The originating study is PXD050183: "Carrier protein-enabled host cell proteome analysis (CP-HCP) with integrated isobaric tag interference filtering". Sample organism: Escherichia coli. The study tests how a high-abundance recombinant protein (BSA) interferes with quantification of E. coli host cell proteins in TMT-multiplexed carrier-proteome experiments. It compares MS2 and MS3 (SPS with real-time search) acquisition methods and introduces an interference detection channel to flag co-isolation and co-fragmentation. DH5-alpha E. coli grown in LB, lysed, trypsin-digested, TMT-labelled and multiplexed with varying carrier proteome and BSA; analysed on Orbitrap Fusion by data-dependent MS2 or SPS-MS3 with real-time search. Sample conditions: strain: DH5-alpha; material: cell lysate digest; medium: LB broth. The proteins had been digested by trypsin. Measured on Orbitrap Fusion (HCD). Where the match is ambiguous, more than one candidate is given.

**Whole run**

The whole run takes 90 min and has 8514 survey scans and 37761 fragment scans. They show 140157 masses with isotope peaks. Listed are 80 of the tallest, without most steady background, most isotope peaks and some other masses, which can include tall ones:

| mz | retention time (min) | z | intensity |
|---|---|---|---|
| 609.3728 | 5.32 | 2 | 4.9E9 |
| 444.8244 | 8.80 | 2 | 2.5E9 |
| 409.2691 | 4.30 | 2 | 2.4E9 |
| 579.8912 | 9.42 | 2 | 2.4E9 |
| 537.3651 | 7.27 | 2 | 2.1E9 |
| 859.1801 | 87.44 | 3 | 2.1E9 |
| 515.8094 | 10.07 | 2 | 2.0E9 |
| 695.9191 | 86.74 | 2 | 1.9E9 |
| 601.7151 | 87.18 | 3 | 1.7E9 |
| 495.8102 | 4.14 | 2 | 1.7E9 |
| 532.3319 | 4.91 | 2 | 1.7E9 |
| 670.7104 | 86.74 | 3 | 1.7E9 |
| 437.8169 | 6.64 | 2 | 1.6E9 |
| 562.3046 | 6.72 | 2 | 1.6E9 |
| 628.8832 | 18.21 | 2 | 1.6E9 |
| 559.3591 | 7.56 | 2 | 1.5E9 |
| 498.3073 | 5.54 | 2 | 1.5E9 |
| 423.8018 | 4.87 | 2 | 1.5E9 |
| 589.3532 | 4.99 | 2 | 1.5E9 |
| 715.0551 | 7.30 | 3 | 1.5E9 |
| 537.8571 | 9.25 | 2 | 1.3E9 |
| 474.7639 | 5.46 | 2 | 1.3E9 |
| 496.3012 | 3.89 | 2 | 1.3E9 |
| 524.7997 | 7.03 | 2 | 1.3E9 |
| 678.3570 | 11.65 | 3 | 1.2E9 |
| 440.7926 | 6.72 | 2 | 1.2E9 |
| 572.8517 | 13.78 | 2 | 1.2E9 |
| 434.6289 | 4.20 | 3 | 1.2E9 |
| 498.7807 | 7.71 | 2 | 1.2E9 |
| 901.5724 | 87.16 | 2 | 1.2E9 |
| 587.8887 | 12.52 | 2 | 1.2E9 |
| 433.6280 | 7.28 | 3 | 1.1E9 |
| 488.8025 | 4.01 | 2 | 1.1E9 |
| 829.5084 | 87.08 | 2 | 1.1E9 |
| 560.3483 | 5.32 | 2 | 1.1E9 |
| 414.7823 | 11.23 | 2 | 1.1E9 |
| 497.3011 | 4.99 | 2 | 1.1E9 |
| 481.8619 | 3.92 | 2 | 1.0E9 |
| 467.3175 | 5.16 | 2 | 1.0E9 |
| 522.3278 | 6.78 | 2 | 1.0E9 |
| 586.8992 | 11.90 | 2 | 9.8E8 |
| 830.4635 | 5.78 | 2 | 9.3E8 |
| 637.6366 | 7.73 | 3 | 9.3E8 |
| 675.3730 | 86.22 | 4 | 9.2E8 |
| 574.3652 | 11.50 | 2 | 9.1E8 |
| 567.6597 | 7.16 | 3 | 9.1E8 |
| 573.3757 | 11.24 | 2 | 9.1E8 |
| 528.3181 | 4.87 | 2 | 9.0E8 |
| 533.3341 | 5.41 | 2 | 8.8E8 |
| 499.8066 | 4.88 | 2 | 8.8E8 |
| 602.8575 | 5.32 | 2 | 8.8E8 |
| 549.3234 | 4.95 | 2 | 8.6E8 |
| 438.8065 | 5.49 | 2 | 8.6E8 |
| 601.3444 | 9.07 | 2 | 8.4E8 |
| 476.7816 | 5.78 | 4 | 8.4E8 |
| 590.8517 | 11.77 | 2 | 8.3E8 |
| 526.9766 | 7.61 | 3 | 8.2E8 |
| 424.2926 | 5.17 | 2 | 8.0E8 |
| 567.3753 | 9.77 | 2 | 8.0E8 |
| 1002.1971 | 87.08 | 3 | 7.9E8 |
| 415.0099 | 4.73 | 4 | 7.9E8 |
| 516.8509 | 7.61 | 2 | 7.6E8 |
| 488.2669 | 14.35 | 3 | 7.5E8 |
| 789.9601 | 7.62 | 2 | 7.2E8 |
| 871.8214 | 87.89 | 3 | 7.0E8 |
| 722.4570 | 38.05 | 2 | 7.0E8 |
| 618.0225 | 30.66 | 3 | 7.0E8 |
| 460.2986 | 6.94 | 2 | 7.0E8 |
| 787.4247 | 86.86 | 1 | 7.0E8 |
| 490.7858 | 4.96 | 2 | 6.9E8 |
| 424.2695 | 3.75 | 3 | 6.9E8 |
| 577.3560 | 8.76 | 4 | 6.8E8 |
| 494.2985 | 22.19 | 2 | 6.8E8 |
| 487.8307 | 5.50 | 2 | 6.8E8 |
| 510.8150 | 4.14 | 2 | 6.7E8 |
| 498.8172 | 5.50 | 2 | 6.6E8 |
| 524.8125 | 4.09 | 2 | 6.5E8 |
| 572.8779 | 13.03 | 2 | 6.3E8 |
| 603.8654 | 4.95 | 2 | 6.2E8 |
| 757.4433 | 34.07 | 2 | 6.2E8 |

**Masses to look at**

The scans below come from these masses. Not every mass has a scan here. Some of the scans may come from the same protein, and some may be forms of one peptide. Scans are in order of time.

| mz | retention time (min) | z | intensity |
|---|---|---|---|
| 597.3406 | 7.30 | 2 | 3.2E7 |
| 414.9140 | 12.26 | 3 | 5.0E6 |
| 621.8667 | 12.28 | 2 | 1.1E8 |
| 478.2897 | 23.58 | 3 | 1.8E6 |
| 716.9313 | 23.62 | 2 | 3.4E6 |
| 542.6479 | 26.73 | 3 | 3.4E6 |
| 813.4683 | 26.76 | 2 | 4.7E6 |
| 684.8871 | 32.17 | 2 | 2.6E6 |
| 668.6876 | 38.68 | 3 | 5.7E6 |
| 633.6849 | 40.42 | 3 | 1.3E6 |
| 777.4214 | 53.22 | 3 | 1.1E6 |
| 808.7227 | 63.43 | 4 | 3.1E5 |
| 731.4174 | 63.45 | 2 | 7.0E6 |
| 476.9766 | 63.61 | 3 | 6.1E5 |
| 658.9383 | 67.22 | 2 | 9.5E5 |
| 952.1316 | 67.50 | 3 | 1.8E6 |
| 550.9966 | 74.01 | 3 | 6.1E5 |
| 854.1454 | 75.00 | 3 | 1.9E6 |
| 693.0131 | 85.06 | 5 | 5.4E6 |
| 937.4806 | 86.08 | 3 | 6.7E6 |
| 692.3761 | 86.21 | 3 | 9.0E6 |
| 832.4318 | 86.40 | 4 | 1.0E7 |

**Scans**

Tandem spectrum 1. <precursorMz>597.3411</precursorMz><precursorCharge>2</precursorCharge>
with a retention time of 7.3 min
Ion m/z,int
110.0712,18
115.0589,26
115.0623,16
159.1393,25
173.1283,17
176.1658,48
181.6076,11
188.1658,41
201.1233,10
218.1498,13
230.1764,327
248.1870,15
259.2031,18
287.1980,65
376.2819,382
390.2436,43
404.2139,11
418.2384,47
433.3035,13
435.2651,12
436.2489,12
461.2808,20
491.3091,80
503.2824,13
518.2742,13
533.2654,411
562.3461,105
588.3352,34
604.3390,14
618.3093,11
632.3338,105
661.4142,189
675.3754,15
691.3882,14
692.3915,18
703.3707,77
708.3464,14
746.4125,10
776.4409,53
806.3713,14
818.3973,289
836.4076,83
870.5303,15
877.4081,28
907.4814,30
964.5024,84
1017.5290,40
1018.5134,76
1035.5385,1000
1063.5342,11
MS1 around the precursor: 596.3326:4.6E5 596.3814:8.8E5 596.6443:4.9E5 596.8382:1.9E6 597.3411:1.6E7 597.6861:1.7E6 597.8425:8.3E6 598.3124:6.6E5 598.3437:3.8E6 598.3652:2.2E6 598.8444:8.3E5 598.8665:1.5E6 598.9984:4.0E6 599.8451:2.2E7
Peptide: [+229.1629]-GMDVADK[+229.1629]
Confidence in the match: 99%
Alternatives: none in contention
From: Peptidyl-prolyl cis-trans isomerase A (ppiA, P0AFL5)
Fragment assignments: b3 at 533.2654, y1 at 376.2819, b6 at 818.3973, y4 at 661.4142, b4 at 632.3338, y3 at 562.3461, y2 at 491.3091, b5 at 703.3707, b1 at 287.1980, y5 at 776.4409, b2 at 418.2384, a2 at 390.2436, precursor-H2O++ at 588.3352, y6 at 907.4814, a1 at 259.2031, a5 at 675.3754, a4 at 604.3390

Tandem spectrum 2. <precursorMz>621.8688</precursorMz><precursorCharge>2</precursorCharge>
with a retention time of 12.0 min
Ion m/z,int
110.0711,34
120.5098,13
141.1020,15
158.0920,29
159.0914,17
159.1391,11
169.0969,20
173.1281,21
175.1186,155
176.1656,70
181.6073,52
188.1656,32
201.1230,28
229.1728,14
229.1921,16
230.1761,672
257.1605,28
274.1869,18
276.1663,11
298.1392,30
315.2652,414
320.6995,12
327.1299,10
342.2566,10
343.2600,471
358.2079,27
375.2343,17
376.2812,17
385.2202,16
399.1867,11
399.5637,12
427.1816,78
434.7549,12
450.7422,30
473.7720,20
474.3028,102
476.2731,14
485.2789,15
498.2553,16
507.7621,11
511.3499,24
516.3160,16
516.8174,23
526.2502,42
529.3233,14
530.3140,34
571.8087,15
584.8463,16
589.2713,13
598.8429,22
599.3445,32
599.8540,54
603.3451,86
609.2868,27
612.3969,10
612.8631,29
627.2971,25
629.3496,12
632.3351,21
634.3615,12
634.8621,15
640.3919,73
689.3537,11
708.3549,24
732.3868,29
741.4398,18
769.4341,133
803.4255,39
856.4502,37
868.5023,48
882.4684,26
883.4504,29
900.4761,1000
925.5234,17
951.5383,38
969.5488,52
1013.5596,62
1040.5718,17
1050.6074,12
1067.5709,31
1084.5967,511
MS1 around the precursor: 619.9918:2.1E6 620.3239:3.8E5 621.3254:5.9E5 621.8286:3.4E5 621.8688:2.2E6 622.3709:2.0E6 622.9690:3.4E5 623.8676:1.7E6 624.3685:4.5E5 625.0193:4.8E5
Peptide: [+229.1629]-IPAEEVTVR
Confidence in the match: 99%
Alternatives: none in contention
From: Argininosuccinate synthase (argG, P0A6E4)
Fragment assignments: y8 at 900.4761, y1 at 175.1186, b5 at 769.4341, y4 at 474.3028, y5 at 603.3451, PAEE internal at 427.1816, b4 at 640.3919, b7 at 969.5488, b6 at 868.5023, PAEEV internal at 526.2502, y7 at 803.4255, b7-H2O at 951.5383, PAE internal at 298.1392, y8++ at 450.7422, y1-NH3 at 158.0920, y6 at 732.3868, y8-NH3 at 883.4504, precursor-H2O++ at 612.8631, VT internal at 201.1230, y2-NH3 at 257.1605, y3-NH3 at 358.2079, y8-H2O at 882.4684, PAEEVT internal at 627.2971, VT-CO internal at 173.1281, PA internal at 169.0969, y2 at 274.1869, y3 at 375.2343, PA-CO internal at 141.1020, b8-H2O at 1050.6074

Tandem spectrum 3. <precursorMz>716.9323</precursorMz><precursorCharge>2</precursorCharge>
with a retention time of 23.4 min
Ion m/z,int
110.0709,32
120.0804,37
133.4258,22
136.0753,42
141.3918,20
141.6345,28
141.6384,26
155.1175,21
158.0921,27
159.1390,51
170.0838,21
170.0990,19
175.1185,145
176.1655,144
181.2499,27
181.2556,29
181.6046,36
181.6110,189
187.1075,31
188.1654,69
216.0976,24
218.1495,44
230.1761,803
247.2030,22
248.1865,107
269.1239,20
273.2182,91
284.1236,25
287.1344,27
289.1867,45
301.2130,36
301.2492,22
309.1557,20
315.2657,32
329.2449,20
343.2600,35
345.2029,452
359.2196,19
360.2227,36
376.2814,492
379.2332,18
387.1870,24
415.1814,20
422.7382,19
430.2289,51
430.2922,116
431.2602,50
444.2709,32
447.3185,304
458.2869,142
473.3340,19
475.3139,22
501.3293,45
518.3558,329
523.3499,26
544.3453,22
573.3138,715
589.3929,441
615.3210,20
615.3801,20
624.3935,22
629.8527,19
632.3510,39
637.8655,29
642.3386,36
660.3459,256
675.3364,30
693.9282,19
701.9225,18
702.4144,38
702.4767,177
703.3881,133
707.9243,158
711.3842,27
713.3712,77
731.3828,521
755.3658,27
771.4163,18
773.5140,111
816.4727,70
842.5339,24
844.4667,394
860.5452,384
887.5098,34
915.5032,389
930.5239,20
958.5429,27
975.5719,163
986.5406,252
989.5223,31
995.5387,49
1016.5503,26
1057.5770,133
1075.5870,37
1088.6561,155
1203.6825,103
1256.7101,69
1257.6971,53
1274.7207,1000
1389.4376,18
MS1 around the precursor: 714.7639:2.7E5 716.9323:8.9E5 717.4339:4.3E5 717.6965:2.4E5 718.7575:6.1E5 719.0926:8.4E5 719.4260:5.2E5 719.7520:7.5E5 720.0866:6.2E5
Peptide: [+229.1629]-DLDSAIAAAK[+229.1629]
Confidence in the match: 99%
Alternatives: none in contention
From: Pyridoxine/pyridoxal/pyridoxamine kinase (pdxK, Q8XBL0)
Fragment assignments: b3 at 573.3138, b5 at 731.3828, y1 at 376.2814, b1 at 345.2029, y4 at 589.3929, b6 at 844.4667, b7 at 915.5032, y7 at 860.5452, y3 at 518.3558, y2 at 447.3185, b4 at 660.3459, b8 at 986.5406, y5 at 702.4767, y8 at 975.5719, precursor-H2O++ at 707.9243, y9 at 1088.6561, b2 at 458.2869, a5 at 703.3881, b9 at 1057.5770, a2 at 430.2922, y6 at 773.5140, b5-H2O at 713.3712, a6 at 816.4727, y3-NH3 at 501.3293, a4 at 632.3510, b4-H2O at 642.3386, a7 at 887.5098, y8-NH3 at 958.5429, y7-H2O at 842.5339

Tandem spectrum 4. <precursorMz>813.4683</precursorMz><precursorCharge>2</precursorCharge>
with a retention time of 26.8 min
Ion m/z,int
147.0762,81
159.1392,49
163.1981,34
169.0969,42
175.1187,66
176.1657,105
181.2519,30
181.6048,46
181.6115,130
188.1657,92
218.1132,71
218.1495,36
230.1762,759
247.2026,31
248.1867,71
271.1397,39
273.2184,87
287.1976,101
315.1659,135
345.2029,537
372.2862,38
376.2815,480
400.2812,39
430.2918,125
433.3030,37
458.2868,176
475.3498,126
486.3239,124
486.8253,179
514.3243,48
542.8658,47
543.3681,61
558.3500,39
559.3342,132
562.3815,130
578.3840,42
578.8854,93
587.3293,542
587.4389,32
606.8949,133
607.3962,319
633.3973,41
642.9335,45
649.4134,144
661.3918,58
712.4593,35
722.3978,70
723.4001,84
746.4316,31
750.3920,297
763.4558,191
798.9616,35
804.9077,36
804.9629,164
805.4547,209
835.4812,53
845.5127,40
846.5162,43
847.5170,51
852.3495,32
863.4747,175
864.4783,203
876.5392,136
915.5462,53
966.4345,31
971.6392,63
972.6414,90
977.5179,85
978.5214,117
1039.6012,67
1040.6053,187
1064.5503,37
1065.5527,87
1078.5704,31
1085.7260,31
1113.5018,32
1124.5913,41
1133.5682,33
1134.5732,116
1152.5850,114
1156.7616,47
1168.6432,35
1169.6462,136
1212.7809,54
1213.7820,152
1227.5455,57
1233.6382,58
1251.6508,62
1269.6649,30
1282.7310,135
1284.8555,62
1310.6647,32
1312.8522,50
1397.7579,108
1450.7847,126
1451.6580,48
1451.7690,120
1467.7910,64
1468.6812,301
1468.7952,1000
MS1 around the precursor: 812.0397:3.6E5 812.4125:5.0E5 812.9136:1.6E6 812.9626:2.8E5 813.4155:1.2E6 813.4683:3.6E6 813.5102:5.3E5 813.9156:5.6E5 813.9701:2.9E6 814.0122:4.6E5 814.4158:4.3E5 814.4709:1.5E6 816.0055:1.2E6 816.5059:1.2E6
Peptide: [+229.1629]-DLEYLNSSVK[+229.1629]
Confidence in the match: 99%
Alternatives: none in contention
From: Argininosuccinate synthase (argG, P0A6E4)
Fragment assignments: b3 at 587.3293, b1 at 345.2029, y1 at 376.2815, b4 at 750.3920, y5 at 763.4558, b2 at 458.2868, b5 at 863.4747, precursor-NH3++ at 804.9629, y4 at 649.4134, y6 at 876.5392, LNS internal at 315.1659, a3 at 559.3342, y3 at 562.3815, y2 at 475.3498, a2 at 430.2918, b8-NH3 at 1134.5732, b6 at 977.5179, a4 at 722.3978, y7 at 1039.6012, b9-NH3 at 1233.6382, a5 at 835.4812, b7 at 1064.5503, y8 at 1168.6432, b8-H2O at 1133.5682, y5-NH3 at 746.4316

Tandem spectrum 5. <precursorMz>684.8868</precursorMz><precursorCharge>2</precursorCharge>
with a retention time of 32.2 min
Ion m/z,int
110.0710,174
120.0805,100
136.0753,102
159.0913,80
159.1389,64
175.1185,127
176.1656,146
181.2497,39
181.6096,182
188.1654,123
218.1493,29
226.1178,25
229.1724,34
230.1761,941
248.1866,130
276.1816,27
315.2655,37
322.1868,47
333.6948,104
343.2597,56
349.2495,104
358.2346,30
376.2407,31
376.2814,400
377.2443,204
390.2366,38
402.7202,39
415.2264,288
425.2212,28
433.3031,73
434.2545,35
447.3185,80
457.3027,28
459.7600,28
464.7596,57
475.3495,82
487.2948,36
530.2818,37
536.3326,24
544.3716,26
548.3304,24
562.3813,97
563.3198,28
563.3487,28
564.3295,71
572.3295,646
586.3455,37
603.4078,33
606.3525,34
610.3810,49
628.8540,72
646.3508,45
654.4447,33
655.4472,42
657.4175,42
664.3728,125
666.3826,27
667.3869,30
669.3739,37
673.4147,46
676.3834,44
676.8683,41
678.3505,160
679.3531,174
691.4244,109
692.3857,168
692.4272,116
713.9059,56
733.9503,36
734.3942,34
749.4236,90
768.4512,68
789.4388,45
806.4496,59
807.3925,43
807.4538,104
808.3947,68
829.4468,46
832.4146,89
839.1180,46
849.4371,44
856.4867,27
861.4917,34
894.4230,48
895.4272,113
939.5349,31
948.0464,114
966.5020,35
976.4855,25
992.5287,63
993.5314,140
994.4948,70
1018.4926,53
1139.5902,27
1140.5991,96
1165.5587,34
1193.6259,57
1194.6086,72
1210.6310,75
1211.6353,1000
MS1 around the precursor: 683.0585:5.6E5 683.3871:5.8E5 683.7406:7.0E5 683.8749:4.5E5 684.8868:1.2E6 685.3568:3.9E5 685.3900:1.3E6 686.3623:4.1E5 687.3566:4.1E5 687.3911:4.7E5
Peptide: [+229.1629]-FWDESVK[+229.1629]
Confidence in the match: 98%
Alternatives: none in contention
From: Argininosuccinate synthase (argG, P0A6E4)
Fragment assignments: y1 at 376.2814, b1 at 377.2443, b3 at 678.3505, y4 at 691.4244, a1 at 349.2495, imm(F) at 120.0805, y3 at 562.3813, y2 at 475.3495, imm(W) at 159.0913, y6 at 992.5287, y5 at 806.4496, b5 at 894.4230, y4-H2O at 673.4147, y5-NH3 at 789.4388, precursor-NH3++ at 676.3834, b4 at 807.3925, b2 at 563.3198, y3-H2O at 544.3716

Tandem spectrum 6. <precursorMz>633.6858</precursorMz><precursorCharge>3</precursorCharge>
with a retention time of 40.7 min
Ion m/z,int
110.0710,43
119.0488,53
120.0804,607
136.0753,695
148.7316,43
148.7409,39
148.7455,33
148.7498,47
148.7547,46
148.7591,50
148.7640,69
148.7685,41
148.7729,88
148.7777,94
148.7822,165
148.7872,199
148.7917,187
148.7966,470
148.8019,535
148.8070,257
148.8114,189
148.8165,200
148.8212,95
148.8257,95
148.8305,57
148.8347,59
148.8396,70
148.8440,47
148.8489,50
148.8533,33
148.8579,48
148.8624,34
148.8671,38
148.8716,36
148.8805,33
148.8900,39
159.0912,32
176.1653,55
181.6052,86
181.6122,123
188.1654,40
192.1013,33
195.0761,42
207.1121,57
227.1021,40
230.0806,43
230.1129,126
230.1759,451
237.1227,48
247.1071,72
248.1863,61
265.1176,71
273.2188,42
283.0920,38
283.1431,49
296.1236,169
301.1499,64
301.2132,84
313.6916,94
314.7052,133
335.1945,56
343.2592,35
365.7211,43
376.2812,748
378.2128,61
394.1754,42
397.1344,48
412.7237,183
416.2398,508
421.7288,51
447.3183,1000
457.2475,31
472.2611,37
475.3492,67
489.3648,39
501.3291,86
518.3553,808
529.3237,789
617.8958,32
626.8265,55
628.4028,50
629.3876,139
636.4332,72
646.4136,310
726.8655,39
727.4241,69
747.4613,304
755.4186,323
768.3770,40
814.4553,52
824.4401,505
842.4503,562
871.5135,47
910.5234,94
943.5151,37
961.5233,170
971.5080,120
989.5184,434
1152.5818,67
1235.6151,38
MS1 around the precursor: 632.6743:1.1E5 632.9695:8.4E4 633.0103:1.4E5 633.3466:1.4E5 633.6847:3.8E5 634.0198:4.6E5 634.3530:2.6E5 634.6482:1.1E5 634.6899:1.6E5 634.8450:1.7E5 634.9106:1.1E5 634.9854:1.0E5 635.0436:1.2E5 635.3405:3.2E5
Peptide: none found

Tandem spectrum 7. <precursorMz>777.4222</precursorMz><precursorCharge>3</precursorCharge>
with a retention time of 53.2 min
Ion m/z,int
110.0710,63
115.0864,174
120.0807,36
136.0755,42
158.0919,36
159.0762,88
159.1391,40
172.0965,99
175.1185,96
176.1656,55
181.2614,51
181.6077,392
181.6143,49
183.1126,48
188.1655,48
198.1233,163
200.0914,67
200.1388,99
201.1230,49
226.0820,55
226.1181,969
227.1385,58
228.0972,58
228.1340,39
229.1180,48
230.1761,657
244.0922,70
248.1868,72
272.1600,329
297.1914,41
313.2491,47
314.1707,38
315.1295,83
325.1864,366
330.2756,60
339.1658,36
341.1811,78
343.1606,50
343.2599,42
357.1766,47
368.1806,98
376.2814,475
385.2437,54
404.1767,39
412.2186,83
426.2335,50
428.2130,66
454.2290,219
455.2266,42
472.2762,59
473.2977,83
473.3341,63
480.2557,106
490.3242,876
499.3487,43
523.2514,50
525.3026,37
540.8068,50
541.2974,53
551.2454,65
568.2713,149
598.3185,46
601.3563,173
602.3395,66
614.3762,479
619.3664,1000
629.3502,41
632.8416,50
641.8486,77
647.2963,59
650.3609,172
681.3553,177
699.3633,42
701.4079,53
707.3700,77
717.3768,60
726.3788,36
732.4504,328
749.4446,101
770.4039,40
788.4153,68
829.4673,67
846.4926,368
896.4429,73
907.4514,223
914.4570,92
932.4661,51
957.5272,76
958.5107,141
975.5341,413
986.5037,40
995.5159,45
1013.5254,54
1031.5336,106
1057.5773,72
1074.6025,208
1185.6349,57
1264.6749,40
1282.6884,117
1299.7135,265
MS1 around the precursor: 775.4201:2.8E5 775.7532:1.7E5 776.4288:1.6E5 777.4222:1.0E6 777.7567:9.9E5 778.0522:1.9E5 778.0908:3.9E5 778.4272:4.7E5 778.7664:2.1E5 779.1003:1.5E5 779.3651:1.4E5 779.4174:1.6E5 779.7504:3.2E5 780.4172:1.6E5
Peptide: TGLLSSSAASGVPQVENLENK[+229.1629]
Confidence in the match: 99%
Alternatives: none in contention
From: Argininosuccinate synthase (argG, P0A6E4)
Fragment assignments: y3 at 619.3664, PQ internal at 226.1181, y2 at 490.3242, y1 at 376.2814, y6 at 975.5341, y5 at 846.4926, VPQ internal at 325.1864, b3 at 272.1600, y4 at 732.4504, y9 at 1299.7135, PQVE internal at 454.2290, y7 at 1074.6025, PQVENL internal at 681.3553, y3-H2O at 601.3563, y9++ at 650.3609, PQ-CO internal at 198.1233, PQVEN internal at 568.2713, y6-NH3 at 958.5107, y9-NH3 at 1282.6884, b12 at 1031.5336, QV-CO internal at 200.1388, b11-H2O at 914.4570, b2 at 159.0762, y2-NH3 at 473.2977, SGVP internal at 341.1811, y9-NH3++ at 641.8486, y6-H2O at 957.5272, y7-NH3 at 1057.5773, EN internal at 244.0922, b9 at 788.4153, y5-NH3 at 829.4673, y3-NH3 at 602.3395, b8 at 717.3768, b5 at 472.2762, y8-NH3 at 1185.6349, EN-H2O internal at 226.0820, b4 at 385.2437, b12-H2O at 1013.5254, b6-H2O at 541.2974, b11 at 932.4661, VEN internal at 343.1606, LS internal at 201.1230, VE internal at 229.1180, LS-H2O internal at 183.1126, QVE internal at 357.1766, b8-H2O at 699.3633, b9-H2O at 770.4039, QV internal at 228.1340, QVE-H2O internal at 339.1658

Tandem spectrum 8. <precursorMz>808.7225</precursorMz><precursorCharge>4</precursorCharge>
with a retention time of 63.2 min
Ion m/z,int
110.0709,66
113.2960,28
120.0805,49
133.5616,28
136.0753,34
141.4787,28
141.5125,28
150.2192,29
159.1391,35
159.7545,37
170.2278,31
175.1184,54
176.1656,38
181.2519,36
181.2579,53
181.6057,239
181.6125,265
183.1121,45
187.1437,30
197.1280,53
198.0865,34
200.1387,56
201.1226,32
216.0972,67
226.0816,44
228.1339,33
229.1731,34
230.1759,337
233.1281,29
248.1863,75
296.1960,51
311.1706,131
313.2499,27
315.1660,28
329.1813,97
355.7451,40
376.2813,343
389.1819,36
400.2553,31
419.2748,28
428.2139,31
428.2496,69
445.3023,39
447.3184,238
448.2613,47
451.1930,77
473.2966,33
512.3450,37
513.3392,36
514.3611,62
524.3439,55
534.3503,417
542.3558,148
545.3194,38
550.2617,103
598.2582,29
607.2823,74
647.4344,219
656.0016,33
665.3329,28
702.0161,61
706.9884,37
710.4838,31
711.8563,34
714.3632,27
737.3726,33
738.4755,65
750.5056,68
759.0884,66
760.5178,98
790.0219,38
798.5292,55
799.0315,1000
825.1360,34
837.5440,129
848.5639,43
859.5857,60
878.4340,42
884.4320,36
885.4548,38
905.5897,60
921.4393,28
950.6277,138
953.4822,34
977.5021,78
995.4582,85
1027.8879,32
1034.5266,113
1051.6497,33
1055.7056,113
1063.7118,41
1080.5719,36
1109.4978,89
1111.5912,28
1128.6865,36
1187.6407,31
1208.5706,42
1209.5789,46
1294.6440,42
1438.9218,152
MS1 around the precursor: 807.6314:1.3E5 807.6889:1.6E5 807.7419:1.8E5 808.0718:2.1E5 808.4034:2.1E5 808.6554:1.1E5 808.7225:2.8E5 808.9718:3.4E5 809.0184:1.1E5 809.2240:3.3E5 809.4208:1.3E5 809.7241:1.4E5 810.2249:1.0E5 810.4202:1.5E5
Peptide: ISQVPTHDVGPYQNVPSK[+229.1629]PVVILSAK[+229.1629]
Confidence in the match: 99%
Alternatives: none in contention
From: Peptidyl-prolyl cis-trans isomerase A (ppiA, P0AFL5)
Fragment assignments: y11++ at 799.0315, y3 at 534.3503, y1 at 376.2813, y2 at 447.3184, y4 at 647.4344, PSK[+229.1629] internal at 542.3558, b3-H2O at 311.1706, PSK[+229.1629]PVV internal at 837.5440, y8 at 1055.7056, b10 at 1034.5266, PTHDV internal at 550.2617, y5 at 760.5178, b3 at 329.1813, b9 at 977.5021, PTHD internal at 451.1930, PTHDVG internal at 607.2823, b4 at 428.2496, y10++ at 750.5056, SQ internal at 216.0972, imm(H) at 110.0709, PSK[+229.1629]PV internal at 738.4755, y6 at 859.5857, y13++ at 905.5897, QV-CO internal at 200.1387, PSK[+229.1629]-H2O internal at 524.3439, VP internal at 197.1280, PVV internal at 296.1960, b2-H2O at 183.1121, y12++ at 848.5639, b8 at 878.4340, b12 at 1294.6440, SK[+229.1629] internal at 445.3023, y11-H2O++ at 790.0219, y9++ at 706.9884, b18-NH3++ at 1080.5719, PYQ internal at 389.1819, imm(Y) at 136.0753, SQ-H2O internal at 198.0865, b13++ at 711.8563, QV internal at 228.1339, b2 at 201.1226, a4 at 400.2553, SQV internal at 315.1660

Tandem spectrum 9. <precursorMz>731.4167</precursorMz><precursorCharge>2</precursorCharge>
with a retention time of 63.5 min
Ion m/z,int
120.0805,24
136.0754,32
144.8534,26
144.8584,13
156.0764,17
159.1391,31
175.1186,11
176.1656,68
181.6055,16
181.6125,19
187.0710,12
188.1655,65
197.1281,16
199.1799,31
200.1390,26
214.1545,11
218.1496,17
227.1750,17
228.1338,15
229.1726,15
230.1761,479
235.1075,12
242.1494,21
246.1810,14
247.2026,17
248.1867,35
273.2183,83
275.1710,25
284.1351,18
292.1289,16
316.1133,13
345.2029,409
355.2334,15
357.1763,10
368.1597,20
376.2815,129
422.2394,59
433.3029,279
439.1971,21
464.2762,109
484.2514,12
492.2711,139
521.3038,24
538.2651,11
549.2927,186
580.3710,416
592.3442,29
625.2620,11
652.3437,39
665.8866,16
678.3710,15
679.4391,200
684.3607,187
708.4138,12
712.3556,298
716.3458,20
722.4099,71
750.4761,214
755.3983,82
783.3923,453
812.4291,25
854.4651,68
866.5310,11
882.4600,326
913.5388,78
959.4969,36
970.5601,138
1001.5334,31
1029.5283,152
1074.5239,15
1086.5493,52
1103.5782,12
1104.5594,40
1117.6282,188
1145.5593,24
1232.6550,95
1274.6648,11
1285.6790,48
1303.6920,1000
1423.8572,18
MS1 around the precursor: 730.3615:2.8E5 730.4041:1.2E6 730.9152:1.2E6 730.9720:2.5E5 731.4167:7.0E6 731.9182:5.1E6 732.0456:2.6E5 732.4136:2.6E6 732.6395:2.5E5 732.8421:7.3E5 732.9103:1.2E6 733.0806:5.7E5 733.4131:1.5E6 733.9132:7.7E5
Peptide: [+229.1629]-DFGYAVFGK[+229.1629]
Confidence in the match: 99%
Alternatives: none in contention
From: Peptidyl-prolyl cis-trans isomerase A (ppiA, P0AFL5)
Fragment assignments: b5 at 783.3923, y3 at 580.3710, b1 at 345.2029, b6 at 882.4600, b4 at 712.3556, y2 at 433.3029, y5 at 750.4761, y4 at 679.4391, y8 at 1117.6282, a4 at 684.3607, b3 at 549.2927, b7 at 1029.5283, b2 at 492.2711, y7 at 970.5601, y1 at 376.2815, a2 at 464.2762, a5 at 755.3983, y6 at 913.5388, precursor-H2O++ at 722.4099, a6 at 854.4651, b8 at 1086.5493, imm(Y) at 136.0754, a7 at 1001.5334, imm(F) at 120.0805, a3 at 521.3038, FGYA internal at 439.1971, GYA internal at 292.1289, YA internal at 235.1075

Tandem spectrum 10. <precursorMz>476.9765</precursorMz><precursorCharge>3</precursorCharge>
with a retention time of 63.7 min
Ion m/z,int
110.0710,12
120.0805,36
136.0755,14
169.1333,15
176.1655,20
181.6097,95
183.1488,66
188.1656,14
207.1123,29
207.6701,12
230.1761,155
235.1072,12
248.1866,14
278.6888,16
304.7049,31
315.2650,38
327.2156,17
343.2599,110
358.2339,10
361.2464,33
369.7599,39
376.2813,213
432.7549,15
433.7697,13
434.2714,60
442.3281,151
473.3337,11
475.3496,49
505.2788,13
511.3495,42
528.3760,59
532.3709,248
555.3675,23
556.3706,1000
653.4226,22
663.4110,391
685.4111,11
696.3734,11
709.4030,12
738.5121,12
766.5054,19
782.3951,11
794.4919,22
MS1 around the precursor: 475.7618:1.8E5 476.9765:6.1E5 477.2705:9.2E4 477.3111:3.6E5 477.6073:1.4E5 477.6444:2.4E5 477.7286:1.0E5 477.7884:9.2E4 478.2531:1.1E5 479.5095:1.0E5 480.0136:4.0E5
Peptide: [+229.1629]-IVNPIMGVK[+229.1629]
Confidence in the match: 99%
Alternatives: none in contention
From: Argininosuccinate synthase (argG, P0A6E4)
Fragment assignments: b3 at 556.3706, y4 at 663.4110, y3 at 532.3709, y1 at 376.2813, b2 at 442.3281, b1 at 343.2599, a3 at 528.3760, y2 at 475.3496, a1 at 315.2650, b4 at 653.4226, b5 at 766.5054, a5 at 738.5121

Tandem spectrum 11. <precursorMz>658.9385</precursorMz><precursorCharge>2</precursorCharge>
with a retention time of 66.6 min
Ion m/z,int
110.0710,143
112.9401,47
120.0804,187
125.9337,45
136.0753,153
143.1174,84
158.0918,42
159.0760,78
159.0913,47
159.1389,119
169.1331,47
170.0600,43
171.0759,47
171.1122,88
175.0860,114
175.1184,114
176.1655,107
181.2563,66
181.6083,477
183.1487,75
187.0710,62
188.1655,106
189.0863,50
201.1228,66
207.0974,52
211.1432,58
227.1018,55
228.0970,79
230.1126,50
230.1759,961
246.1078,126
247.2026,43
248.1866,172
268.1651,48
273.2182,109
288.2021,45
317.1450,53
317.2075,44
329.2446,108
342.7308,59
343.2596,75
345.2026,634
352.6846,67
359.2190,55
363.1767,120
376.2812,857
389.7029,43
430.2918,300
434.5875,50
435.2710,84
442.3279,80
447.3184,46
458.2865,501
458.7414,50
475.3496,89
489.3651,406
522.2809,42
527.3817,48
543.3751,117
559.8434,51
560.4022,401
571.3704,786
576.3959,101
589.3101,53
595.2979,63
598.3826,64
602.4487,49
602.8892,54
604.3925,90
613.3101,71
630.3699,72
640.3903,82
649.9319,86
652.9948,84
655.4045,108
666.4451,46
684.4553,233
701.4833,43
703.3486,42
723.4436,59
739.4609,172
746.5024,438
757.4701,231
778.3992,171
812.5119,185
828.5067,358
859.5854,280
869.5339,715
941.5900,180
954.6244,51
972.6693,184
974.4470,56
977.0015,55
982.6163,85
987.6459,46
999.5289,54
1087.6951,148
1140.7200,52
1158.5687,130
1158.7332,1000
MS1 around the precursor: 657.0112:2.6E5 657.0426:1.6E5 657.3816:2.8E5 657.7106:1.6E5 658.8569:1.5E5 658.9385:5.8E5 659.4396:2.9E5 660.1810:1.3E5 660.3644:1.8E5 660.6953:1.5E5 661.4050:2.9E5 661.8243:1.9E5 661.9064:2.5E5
Peptide: [+229.1629]-DIISVALK[+229.1629]
Confidence in the match: 75%
Alternatives: none in contention
From: Oxygen-insensitive NAD(P)H nitroreductase (nfsB, P38489), if the peptide is right
Fragment assignments: y1 at 376.2812, b3 at 571.3704, b1 at 345.2026, b2 at 458.2865, y5 at 746.5024, y2 at 489.3651, y3 at 560.4022, b6 at 828.5067, y6++ at 430.2918, y6 at 859.5854, b5 at 757.4701, y7 at 972.6693, b7 at 941.5900, b5-H2O at 739.4609, a3 at 543.3751, precursor-H2O++ at 649.9319, b4-H2O at 640.3903, a1 at 317.2075

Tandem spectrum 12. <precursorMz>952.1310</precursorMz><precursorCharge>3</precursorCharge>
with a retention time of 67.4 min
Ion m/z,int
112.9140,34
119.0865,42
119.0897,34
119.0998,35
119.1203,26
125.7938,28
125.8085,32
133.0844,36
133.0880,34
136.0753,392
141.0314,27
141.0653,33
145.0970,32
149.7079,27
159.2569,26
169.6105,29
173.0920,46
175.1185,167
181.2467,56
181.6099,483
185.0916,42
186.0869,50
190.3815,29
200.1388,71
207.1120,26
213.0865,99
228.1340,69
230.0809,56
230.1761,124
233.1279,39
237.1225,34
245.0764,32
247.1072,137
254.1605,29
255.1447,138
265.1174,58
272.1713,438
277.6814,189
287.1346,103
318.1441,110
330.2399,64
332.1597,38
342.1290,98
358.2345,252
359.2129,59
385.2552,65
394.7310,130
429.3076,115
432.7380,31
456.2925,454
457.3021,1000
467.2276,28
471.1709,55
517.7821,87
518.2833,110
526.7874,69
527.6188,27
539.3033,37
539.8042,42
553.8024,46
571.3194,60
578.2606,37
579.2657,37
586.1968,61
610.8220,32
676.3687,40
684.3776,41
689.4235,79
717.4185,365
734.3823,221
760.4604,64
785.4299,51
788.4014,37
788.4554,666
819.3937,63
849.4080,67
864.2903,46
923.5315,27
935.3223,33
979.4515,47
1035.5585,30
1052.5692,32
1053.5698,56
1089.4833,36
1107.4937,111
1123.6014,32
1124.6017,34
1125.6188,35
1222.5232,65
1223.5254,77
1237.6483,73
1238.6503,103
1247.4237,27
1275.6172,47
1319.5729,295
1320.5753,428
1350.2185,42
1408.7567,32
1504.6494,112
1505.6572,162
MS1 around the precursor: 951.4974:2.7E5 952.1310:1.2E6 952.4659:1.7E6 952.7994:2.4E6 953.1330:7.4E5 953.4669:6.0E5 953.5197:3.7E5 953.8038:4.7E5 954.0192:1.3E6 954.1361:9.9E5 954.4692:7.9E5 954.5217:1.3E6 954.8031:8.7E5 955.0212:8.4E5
Peptide: [+229.1629]-GAVPYAYTANLGQPDEEDYDAIPR
Confidence in the match: 99%
Alternatives: none in contention
From: Argininosuccinate synthase (argG, P0A6E4)
Fragment assignments: b3 at 457.3021, b6 at 788.4554, y4 at 456.2925, y2 at 272.1713, y11 iso1 at 1320.5753, imm(Y) at 136.0753, b5 at 717.4185, y11 at 1319.5729, y6 at 734.3823, y1 at 175.1185, y13 iso1 at 1505.6572, y2-NH3 at 255.1447, YT-H2O internal at 247.1072, a3 at 429.3076, y13 at 1504.6494, y9 at 1107.4937, b10 iso1 at 1238.6503, TAN internal at 287.1346, PD internal at 213.0865, PDE internal at 342.1290, y10 iso1 at 1223.5254, b10 at 1237.6483, NL-CO internal at 200.1388, NL internal at 228.1340, y7 at 849.4080, y10 at 1222.5232, y3 at 385.2552, a6 at 760.4604, PDEED internal at 586.1968, y5 at 571.3194, YT internal at 265.1174, PDEE internal at 471.1709, AN internal at 186.0869, TA internal at 173.0920, PD-CO internal at 185.0916, PYA internal at 332.1597, y9-H2O at 1089.4833, YT-CO internal at 237.1225, b9 iso1 at 1124.6017, b9 at 1123.6014, DE internal at 245.0764, TA-CO internal at 145.0970, b8 at 1052.5692, y2-H2O at 254.1605

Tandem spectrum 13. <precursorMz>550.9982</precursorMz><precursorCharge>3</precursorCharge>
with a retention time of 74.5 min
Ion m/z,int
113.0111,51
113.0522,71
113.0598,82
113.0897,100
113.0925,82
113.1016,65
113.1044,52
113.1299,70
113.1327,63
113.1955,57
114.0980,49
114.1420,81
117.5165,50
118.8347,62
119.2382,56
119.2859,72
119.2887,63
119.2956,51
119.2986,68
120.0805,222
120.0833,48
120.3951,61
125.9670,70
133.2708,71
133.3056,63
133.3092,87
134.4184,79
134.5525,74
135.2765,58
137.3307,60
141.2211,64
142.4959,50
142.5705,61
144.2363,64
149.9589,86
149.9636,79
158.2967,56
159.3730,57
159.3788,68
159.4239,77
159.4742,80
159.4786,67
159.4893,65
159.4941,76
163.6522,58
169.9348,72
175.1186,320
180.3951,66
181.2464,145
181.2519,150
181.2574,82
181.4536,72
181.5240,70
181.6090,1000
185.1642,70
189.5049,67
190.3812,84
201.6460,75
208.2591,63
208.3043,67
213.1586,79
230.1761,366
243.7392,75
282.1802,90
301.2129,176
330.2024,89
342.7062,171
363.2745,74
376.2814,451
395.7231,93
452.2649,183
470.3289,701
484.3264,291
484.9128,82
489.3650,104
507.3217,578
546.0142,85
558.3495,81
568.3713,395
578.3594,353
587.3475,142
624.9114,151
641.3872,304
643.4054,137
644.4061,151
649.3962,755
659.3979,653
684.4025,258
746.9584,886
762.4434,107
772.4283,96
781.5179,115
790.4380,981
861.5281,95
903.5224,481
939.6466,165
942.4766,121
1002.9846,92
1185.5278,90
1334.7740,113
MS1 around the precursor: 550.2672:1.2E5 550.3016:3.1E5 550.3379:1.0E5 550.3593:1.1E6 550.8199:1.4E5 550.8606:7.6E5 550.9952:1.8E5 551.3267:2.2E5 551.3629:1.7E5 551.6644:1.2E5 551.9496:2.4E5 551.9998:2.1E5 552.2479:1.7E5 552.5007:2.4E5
Peptide: [+229.1629]-AVTGTMLVAAMK[+229.1629]
Confidence in the match: 99%
Alternatives: none in contention
From: Argininosuccinate synthase (argG, P0A6E4)
Fragment assignments: b6 at 790.4380, y4 at 649.3962, b5 at 659.3979, y2 at 507.3217, b7 at 903.5224, y1 at 376.2814, y3 at 578.3594, b5-H2O at 641.3872, b1 at 301.2129, a6 at 762.4434, b6-H2O at 772.4283, b4 at 558.3495

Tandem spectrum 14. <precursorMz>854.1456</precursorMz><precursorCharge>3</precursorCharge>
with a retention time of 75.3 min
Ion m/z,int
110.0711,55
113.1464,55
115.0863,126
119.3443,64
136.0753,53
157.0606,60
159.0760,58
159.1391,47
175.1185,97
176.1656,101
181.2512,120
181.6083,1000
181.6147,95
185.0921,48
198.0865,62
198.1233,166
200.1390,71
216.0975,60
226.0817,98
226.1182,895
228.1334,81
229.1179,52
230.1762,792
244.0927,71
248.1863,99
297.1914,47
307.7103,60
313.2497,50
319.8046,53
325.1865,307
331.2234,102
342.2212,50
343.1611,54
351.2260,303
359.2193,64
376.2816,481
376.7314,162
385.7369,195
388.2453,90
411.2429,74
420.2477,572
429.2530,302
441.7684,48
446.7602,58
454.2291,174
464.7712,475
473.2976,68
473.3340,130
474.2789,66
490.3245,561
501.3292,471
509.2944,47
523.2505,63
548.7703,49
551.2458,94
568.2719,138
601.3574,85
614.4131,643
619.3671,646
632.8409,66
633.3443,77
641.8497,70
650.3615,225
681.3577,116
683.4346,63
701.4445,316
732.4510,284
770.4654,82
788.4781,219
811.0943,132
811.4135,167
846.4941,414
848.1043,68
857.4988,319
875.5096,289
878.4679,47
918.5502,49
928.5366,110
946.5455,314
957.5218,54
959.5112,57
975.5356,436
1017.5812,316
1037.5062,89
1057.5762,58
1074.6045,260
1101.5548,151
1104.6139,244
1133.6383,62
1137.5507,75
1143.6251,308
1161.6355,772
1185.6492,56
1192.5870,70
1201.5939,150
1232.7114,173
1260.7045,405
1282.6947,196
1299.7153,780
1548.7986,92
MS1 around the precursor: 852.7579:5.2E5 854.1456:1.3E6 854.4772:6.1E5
Peptide: [+229.1629]-TGLLSSSAASGVPQVENLENK[+229.1629] selected as M+1
Confidence in the match: 99%
Alternatives: none in contention
From: Argininosuccinate synthase (argG, P0A6E4)
Fragment assignments: PQ internal at 226.1182, y9 at 1299.7153, b11 at 1161.6355, y3 at 619.3671, b4 at 614.4131, y2 at 490.3245, y1 at 376.2816, b3 at 501.3292, y6 at 975.5356, y5 at 846.4941, b12 at 1260.7045, b7-H2O at 857.4988, b9 at 1017.5812, b5 at 701.4445, b8 at 946.5455, b11-H2O at 1143.6251, VPQ internal at 325.1865, b7 at 875.5096, y4 at 732.4510, y7 at 1074.6045, b10 at 1104.6139, y9++ at 650.3615, b6 at 788.4781, y9-NH3 at 1282.6947, PQVE internal at 454.2291, a12 at 1232.7114, PQ-CO internal at 198.1233, a3 at 473.3340, PQVENL internal at 681.3577, b8-H2O at 928.5366, b1 at 331.2234, EN-H2O internal at 226.0817, b2 at 388.2453, y3-H2O at 601.3574, b6-H2O at 770.4654, EN internal at 244.0927, y9-NH3++ at 641.8497, y2-NH3 at 473.2976, b5-H2O at 683.4346, a11 at 1133.6383, ASG-H2O internal at 198.0865, ASG internal at 216.0975, y7-NH3 at 1057.5762, SA internal at 159.0760, y8-NH3 at 1185.6492, y6-H2O at 957.5218, VEN internal at 343.1611, VE internal at 229.1179, a8 at 918.5502

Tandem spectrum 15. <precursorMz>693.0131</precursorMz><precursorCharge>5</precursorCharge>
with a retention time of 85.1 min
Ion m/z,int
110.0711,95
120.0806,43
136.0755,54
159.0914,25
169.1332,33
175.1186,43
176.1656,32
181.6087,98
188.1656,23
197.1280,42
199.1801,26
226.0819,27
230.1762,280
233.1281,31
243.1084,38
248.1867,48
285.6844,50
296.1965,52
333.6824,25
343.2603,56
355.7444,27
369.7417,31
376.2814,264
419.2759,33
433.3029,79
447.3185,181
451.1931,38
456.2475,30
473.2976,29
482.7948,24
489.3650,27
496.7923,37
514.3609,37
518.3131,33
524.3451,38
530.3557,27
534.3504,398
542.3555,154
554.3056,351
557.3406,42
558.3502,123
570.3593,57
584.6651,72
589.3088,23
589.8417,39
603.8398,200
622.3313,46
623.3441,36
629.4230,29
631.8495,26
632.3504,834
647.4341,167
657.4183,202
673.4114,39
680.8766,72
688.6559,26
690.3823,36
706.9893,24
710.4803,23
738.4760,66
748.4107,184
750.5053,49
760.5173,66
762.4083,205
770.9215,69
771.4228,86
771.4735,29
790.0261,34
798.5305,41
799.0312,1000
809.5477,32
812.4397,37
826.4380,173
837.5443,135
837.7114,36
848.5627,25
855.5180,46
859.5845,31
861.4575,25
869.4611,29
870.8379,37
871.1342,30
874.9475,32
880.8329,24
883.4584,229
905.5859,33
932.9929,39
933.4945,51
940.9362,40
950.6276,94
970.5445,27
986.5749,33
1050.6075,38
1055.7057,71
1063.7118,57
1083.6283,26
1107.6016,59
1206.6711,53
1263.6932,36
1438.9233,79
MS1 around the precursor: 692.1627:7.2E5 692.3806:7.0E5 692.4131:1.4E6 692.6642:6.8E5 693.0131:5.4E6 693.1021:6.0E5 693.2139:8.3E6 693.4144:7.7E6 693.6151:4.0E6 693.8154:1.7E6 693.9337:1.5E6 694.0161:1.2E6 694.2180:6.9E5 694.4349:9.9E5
Compared with scan 8, the neutral mass is about 229.17 Da heavier. The peaks in common include that scan's y5, y6, y8, y9++, y10++, y11++, y12++ and y13++. Shifted by that mass: scan 8's b3 to 558.3502, b4 to 657.4183, b8 to 1107.6016, b9 to 1206.6711, b10 to 1263.6932.
Peptide: [+229.1629]-ISQVPTHDVGPYQNVPSK[+229.1629]PVVILSAK[+229.1629]
Confidence in the match: 99%
Alternatives: none in contention
From: Peptidyl-prolyl cis-trans isomerase A (ppiA, P0AFL5)
Fragment assignments: y11++ at 799.0312, b10++ at 632.3504, y3 at 534.3504, b8++ at 554.3056, y1 at 376.2814, b14++ at 883.4584, b12++ at 762.4083, b4 at 657.4183, b9++ at 603.8398, y2 at 447.3185, b13++ at 826.4380, y4 at 647.4341, PSK[+229.1629] internal at 542.3555, PSK[+229.1629]PVV internal at 837.5443, b3 at 558.3502, imm(H) at 110.0711, b11++ at 680.8766, y8 at 1055.7057, y5 at 760.5173, PSK[+229.1629]PV internal at 738.4760, b8 at 1107.6016, b1 at 343.2603, imm(Y) at 136.0755, b9 at 1206.6711, PVV internal at 296.1965, b15++ iso1 at 933.4945, y10++ at 750.5053, b6 at 855.5180, VP internal at 197.1280, b15++ at 932.9929, QN internal at 243.1084, PSK[+229.1629]-H2O internal at 524.3451, PTHD internal at 451.1931, b7++ at 496.7923, b10-H2O++ at 623.3441, b10 at 1263.6932, y11-H2O++ at 790.0261, y13++ at 905.5859, VP-CO internal at 169.1332, b14-NH3++ at 874.9475, y6 at 859.5845, y4-H2O at 629.4230, a3 at 530.3557, y12++ at 848.5627, y9++ at 706.9893

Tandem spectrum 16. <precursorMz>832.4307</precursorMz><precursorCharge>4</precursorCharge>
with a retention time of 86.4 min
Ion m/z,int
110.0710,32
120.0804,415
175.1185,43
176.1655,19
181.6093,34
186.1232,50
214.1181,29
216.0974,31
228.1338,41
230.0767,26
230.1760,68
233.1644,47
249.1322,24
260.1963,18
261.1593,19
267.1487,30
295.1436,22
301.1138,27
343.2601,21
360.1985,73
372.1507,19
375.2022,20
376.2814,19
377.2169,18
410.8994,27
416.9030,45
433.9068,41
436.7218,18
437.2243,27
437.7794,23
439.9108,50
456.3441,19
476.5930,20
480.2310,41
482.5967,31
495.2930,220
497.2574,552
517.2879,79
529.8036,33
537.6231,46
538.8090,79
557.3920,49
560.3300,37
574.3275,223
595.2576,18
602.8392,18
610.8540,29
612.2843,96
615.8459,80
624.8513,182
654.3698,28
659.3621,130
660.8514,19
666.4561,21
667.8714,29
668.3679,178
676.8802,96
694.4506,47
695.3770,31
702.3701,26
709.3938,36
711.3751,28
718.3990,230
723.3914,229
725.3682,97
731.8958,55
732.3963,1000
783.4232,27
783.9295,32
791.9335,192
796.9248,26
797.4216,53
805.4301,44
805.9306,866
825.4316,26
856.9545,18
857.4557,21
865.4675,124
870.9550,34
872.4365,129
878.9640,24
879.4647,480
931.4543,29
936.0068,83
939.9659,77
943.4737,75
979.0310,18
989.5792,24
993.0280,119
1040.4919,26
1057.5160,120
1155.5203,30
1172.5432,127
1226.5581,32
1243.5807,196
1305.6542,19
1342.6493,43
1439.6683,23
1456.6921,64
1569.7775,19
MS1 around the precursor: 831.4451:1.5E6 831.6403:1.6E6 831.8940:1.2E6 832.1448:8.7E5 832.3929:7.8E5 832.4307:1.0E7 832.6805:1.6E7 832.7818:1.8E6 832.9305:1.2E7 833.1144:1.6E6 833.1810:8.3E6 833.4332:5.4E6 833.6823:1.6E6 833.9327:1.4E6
Peptide: [+229.1629]-TADK[+229.1629]DSATSQFFINVADNAFLDHGQR
Confidence in the match: 99%
Alternatives: none in contention
From: Peptidyl-prolyl cis-trans isomerase A (ppiA, P0AFL5)
Fragment assignments: b10++ at 732.3963, b11++ at 805.9306, y4 at 497.2574, b12++ at 879.4647, imm(F) at 120.0804, b10-H2O++ at 723.3914, b7++ at 574.3275, b5++ at 495.2930, y11 at 1243.5807, b8++ at 624.8513, b9++ at 668.3679, b9-H2O++ at 659.3621, y7 at 872.4365, y10 at 1172.5432, y9 at 1057.5160, b14++ at 993.0280, y6 at 725.3682, y5 at 612.2843, b13++ at 936.0068, b8-H2O++ at 615.8459, b6++ at 538.8090, b3 at 517.2879, y8 at 943.4737, y3 at 360.1985, y13 at 1456.6921, b11-NH3++ at 797.4216, NV-CO internal at 186.1232, FI-CO internal at 233.1644, y1 at 175.1185, y12 at 1342.6493, y4-NH3 at 480.2310, IN internal at 228.1338, b12-NH3++ at 870.9550, b6-H2O++ at 529.8036, y11-NH3 at 1226.5581, imm(H) at 110.0710, SQ internal at 216.0974, y10-NH3 at 1155.5203, FF-CO internal at 267.1487, NV internal at 214.1181, ADN internal at 301.1138, DN internal at 230.0767, b11-H2O++ at 796.9248, y9-NH3 at 1040.4919, b5 at 989.5792, y4++ at 249.1322, b4++ at 437.7794, y13-NH3 at 1439.6683, FF internal at 295.1436, FIN internal at 375.2022, FI internal at 261.1593, ADNA internal at 372.1507, y14 at 1569.7775, y7++ at 436.7218, y5-NH3 at 595.2576

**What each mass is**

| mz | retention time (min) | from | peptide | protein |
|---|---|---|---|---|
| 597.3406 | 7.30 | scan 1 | [+229.1629]-GMDVADK[+229.1629] | ppiA |
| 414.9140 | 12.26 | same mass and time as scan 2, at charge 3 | [+229.1629]-IPAEEVTVR | argG |
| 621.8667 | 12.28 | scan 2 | [+229.1629]-IPAEEVTVR | argG |
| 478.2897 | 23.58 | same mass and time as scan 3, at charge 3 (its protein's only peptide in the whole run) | [+229.1629]-DLDSAIAAAK[+229.1629] | pdxK (rests on one peptide) |
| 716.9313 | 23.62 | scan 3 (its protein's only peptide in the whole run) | [+229.1629]-DLDSAIAAAK[+229.1629] | pdxK (rests on one peptide) |
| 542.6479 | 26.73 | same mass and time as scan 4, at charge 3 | [+229.1629]-DLEYLNSSVK[+229.1629] | argG |
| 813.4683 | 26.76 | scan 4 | [+229.1629]-DLEYLNSSVK[+229.1629] | argG |
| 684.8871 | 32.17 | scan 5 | [+229.1629]-FWDESVK[+229.1629] | argG |
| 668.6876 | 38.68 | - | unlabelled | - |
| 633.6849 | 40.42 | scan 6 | unlabelled | - |
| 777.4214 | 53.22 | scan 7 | TGLLSSSAASGVPQVENLENK[+229.1629] | argG |
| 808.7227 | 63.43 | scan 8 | ISQVPTHDVGPYQNVPSK[+229.1629]PVVILSAK[+229.1629] | ppiA |
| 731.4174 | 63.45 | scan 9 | [+229.1629]-DFGYAVFGK[+229.1629] | ppiA |
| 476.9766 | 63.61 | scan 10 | [+229.1629]-IVNPIMGVK[+229.1629] | argG |
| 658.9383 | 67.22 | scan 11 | [+229.1629]-DIISVALK[+229.1629] (uncertain) | nfsB, if the peptide is right |
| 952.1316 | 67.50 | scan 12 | [+229.1629]-GAVPYAYTANLGQPDEEDYDAIPR | argG |
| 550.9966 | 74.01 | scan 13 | [+229.1629]-AVTGTMLVAAMK[+229.1629] | argG |
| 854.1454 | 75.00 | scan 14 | [+229.1629]-TGLLSSSAASGVPQVENLENK[+229.1629] selected as M+1 | argG |
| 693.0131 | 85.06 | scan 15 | [+229.1629]-ISQVPTHDVGPYQNVPSK[+229.1629]PVVILSAK[+229.1629] | ppiA |
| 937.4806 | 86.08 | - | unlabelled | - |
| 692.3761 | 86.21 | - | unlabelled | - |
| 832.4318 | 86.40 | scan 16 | [+229.1629]-TADK[+229.1629]DSATSQFFINVADNAFLDHGQR | ppiA |

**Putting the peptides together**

- Scans 1, 8, 9, 15 and 16: 4 peptides of Peptidyl-prolyl cis-trans isomerase A (ppiA, P0AFL5). These scans cover residues 117-151 and 155-187 of its 190 residues.
- Scans 2, 4, 5, 7, 10, 12, 13 and 14: 7 peptides of Argininosuccinate synthase (argG, P0A6E4). These scans cover residues 35-58, 108-119, 206-240 and 425-445 of its 447 residues.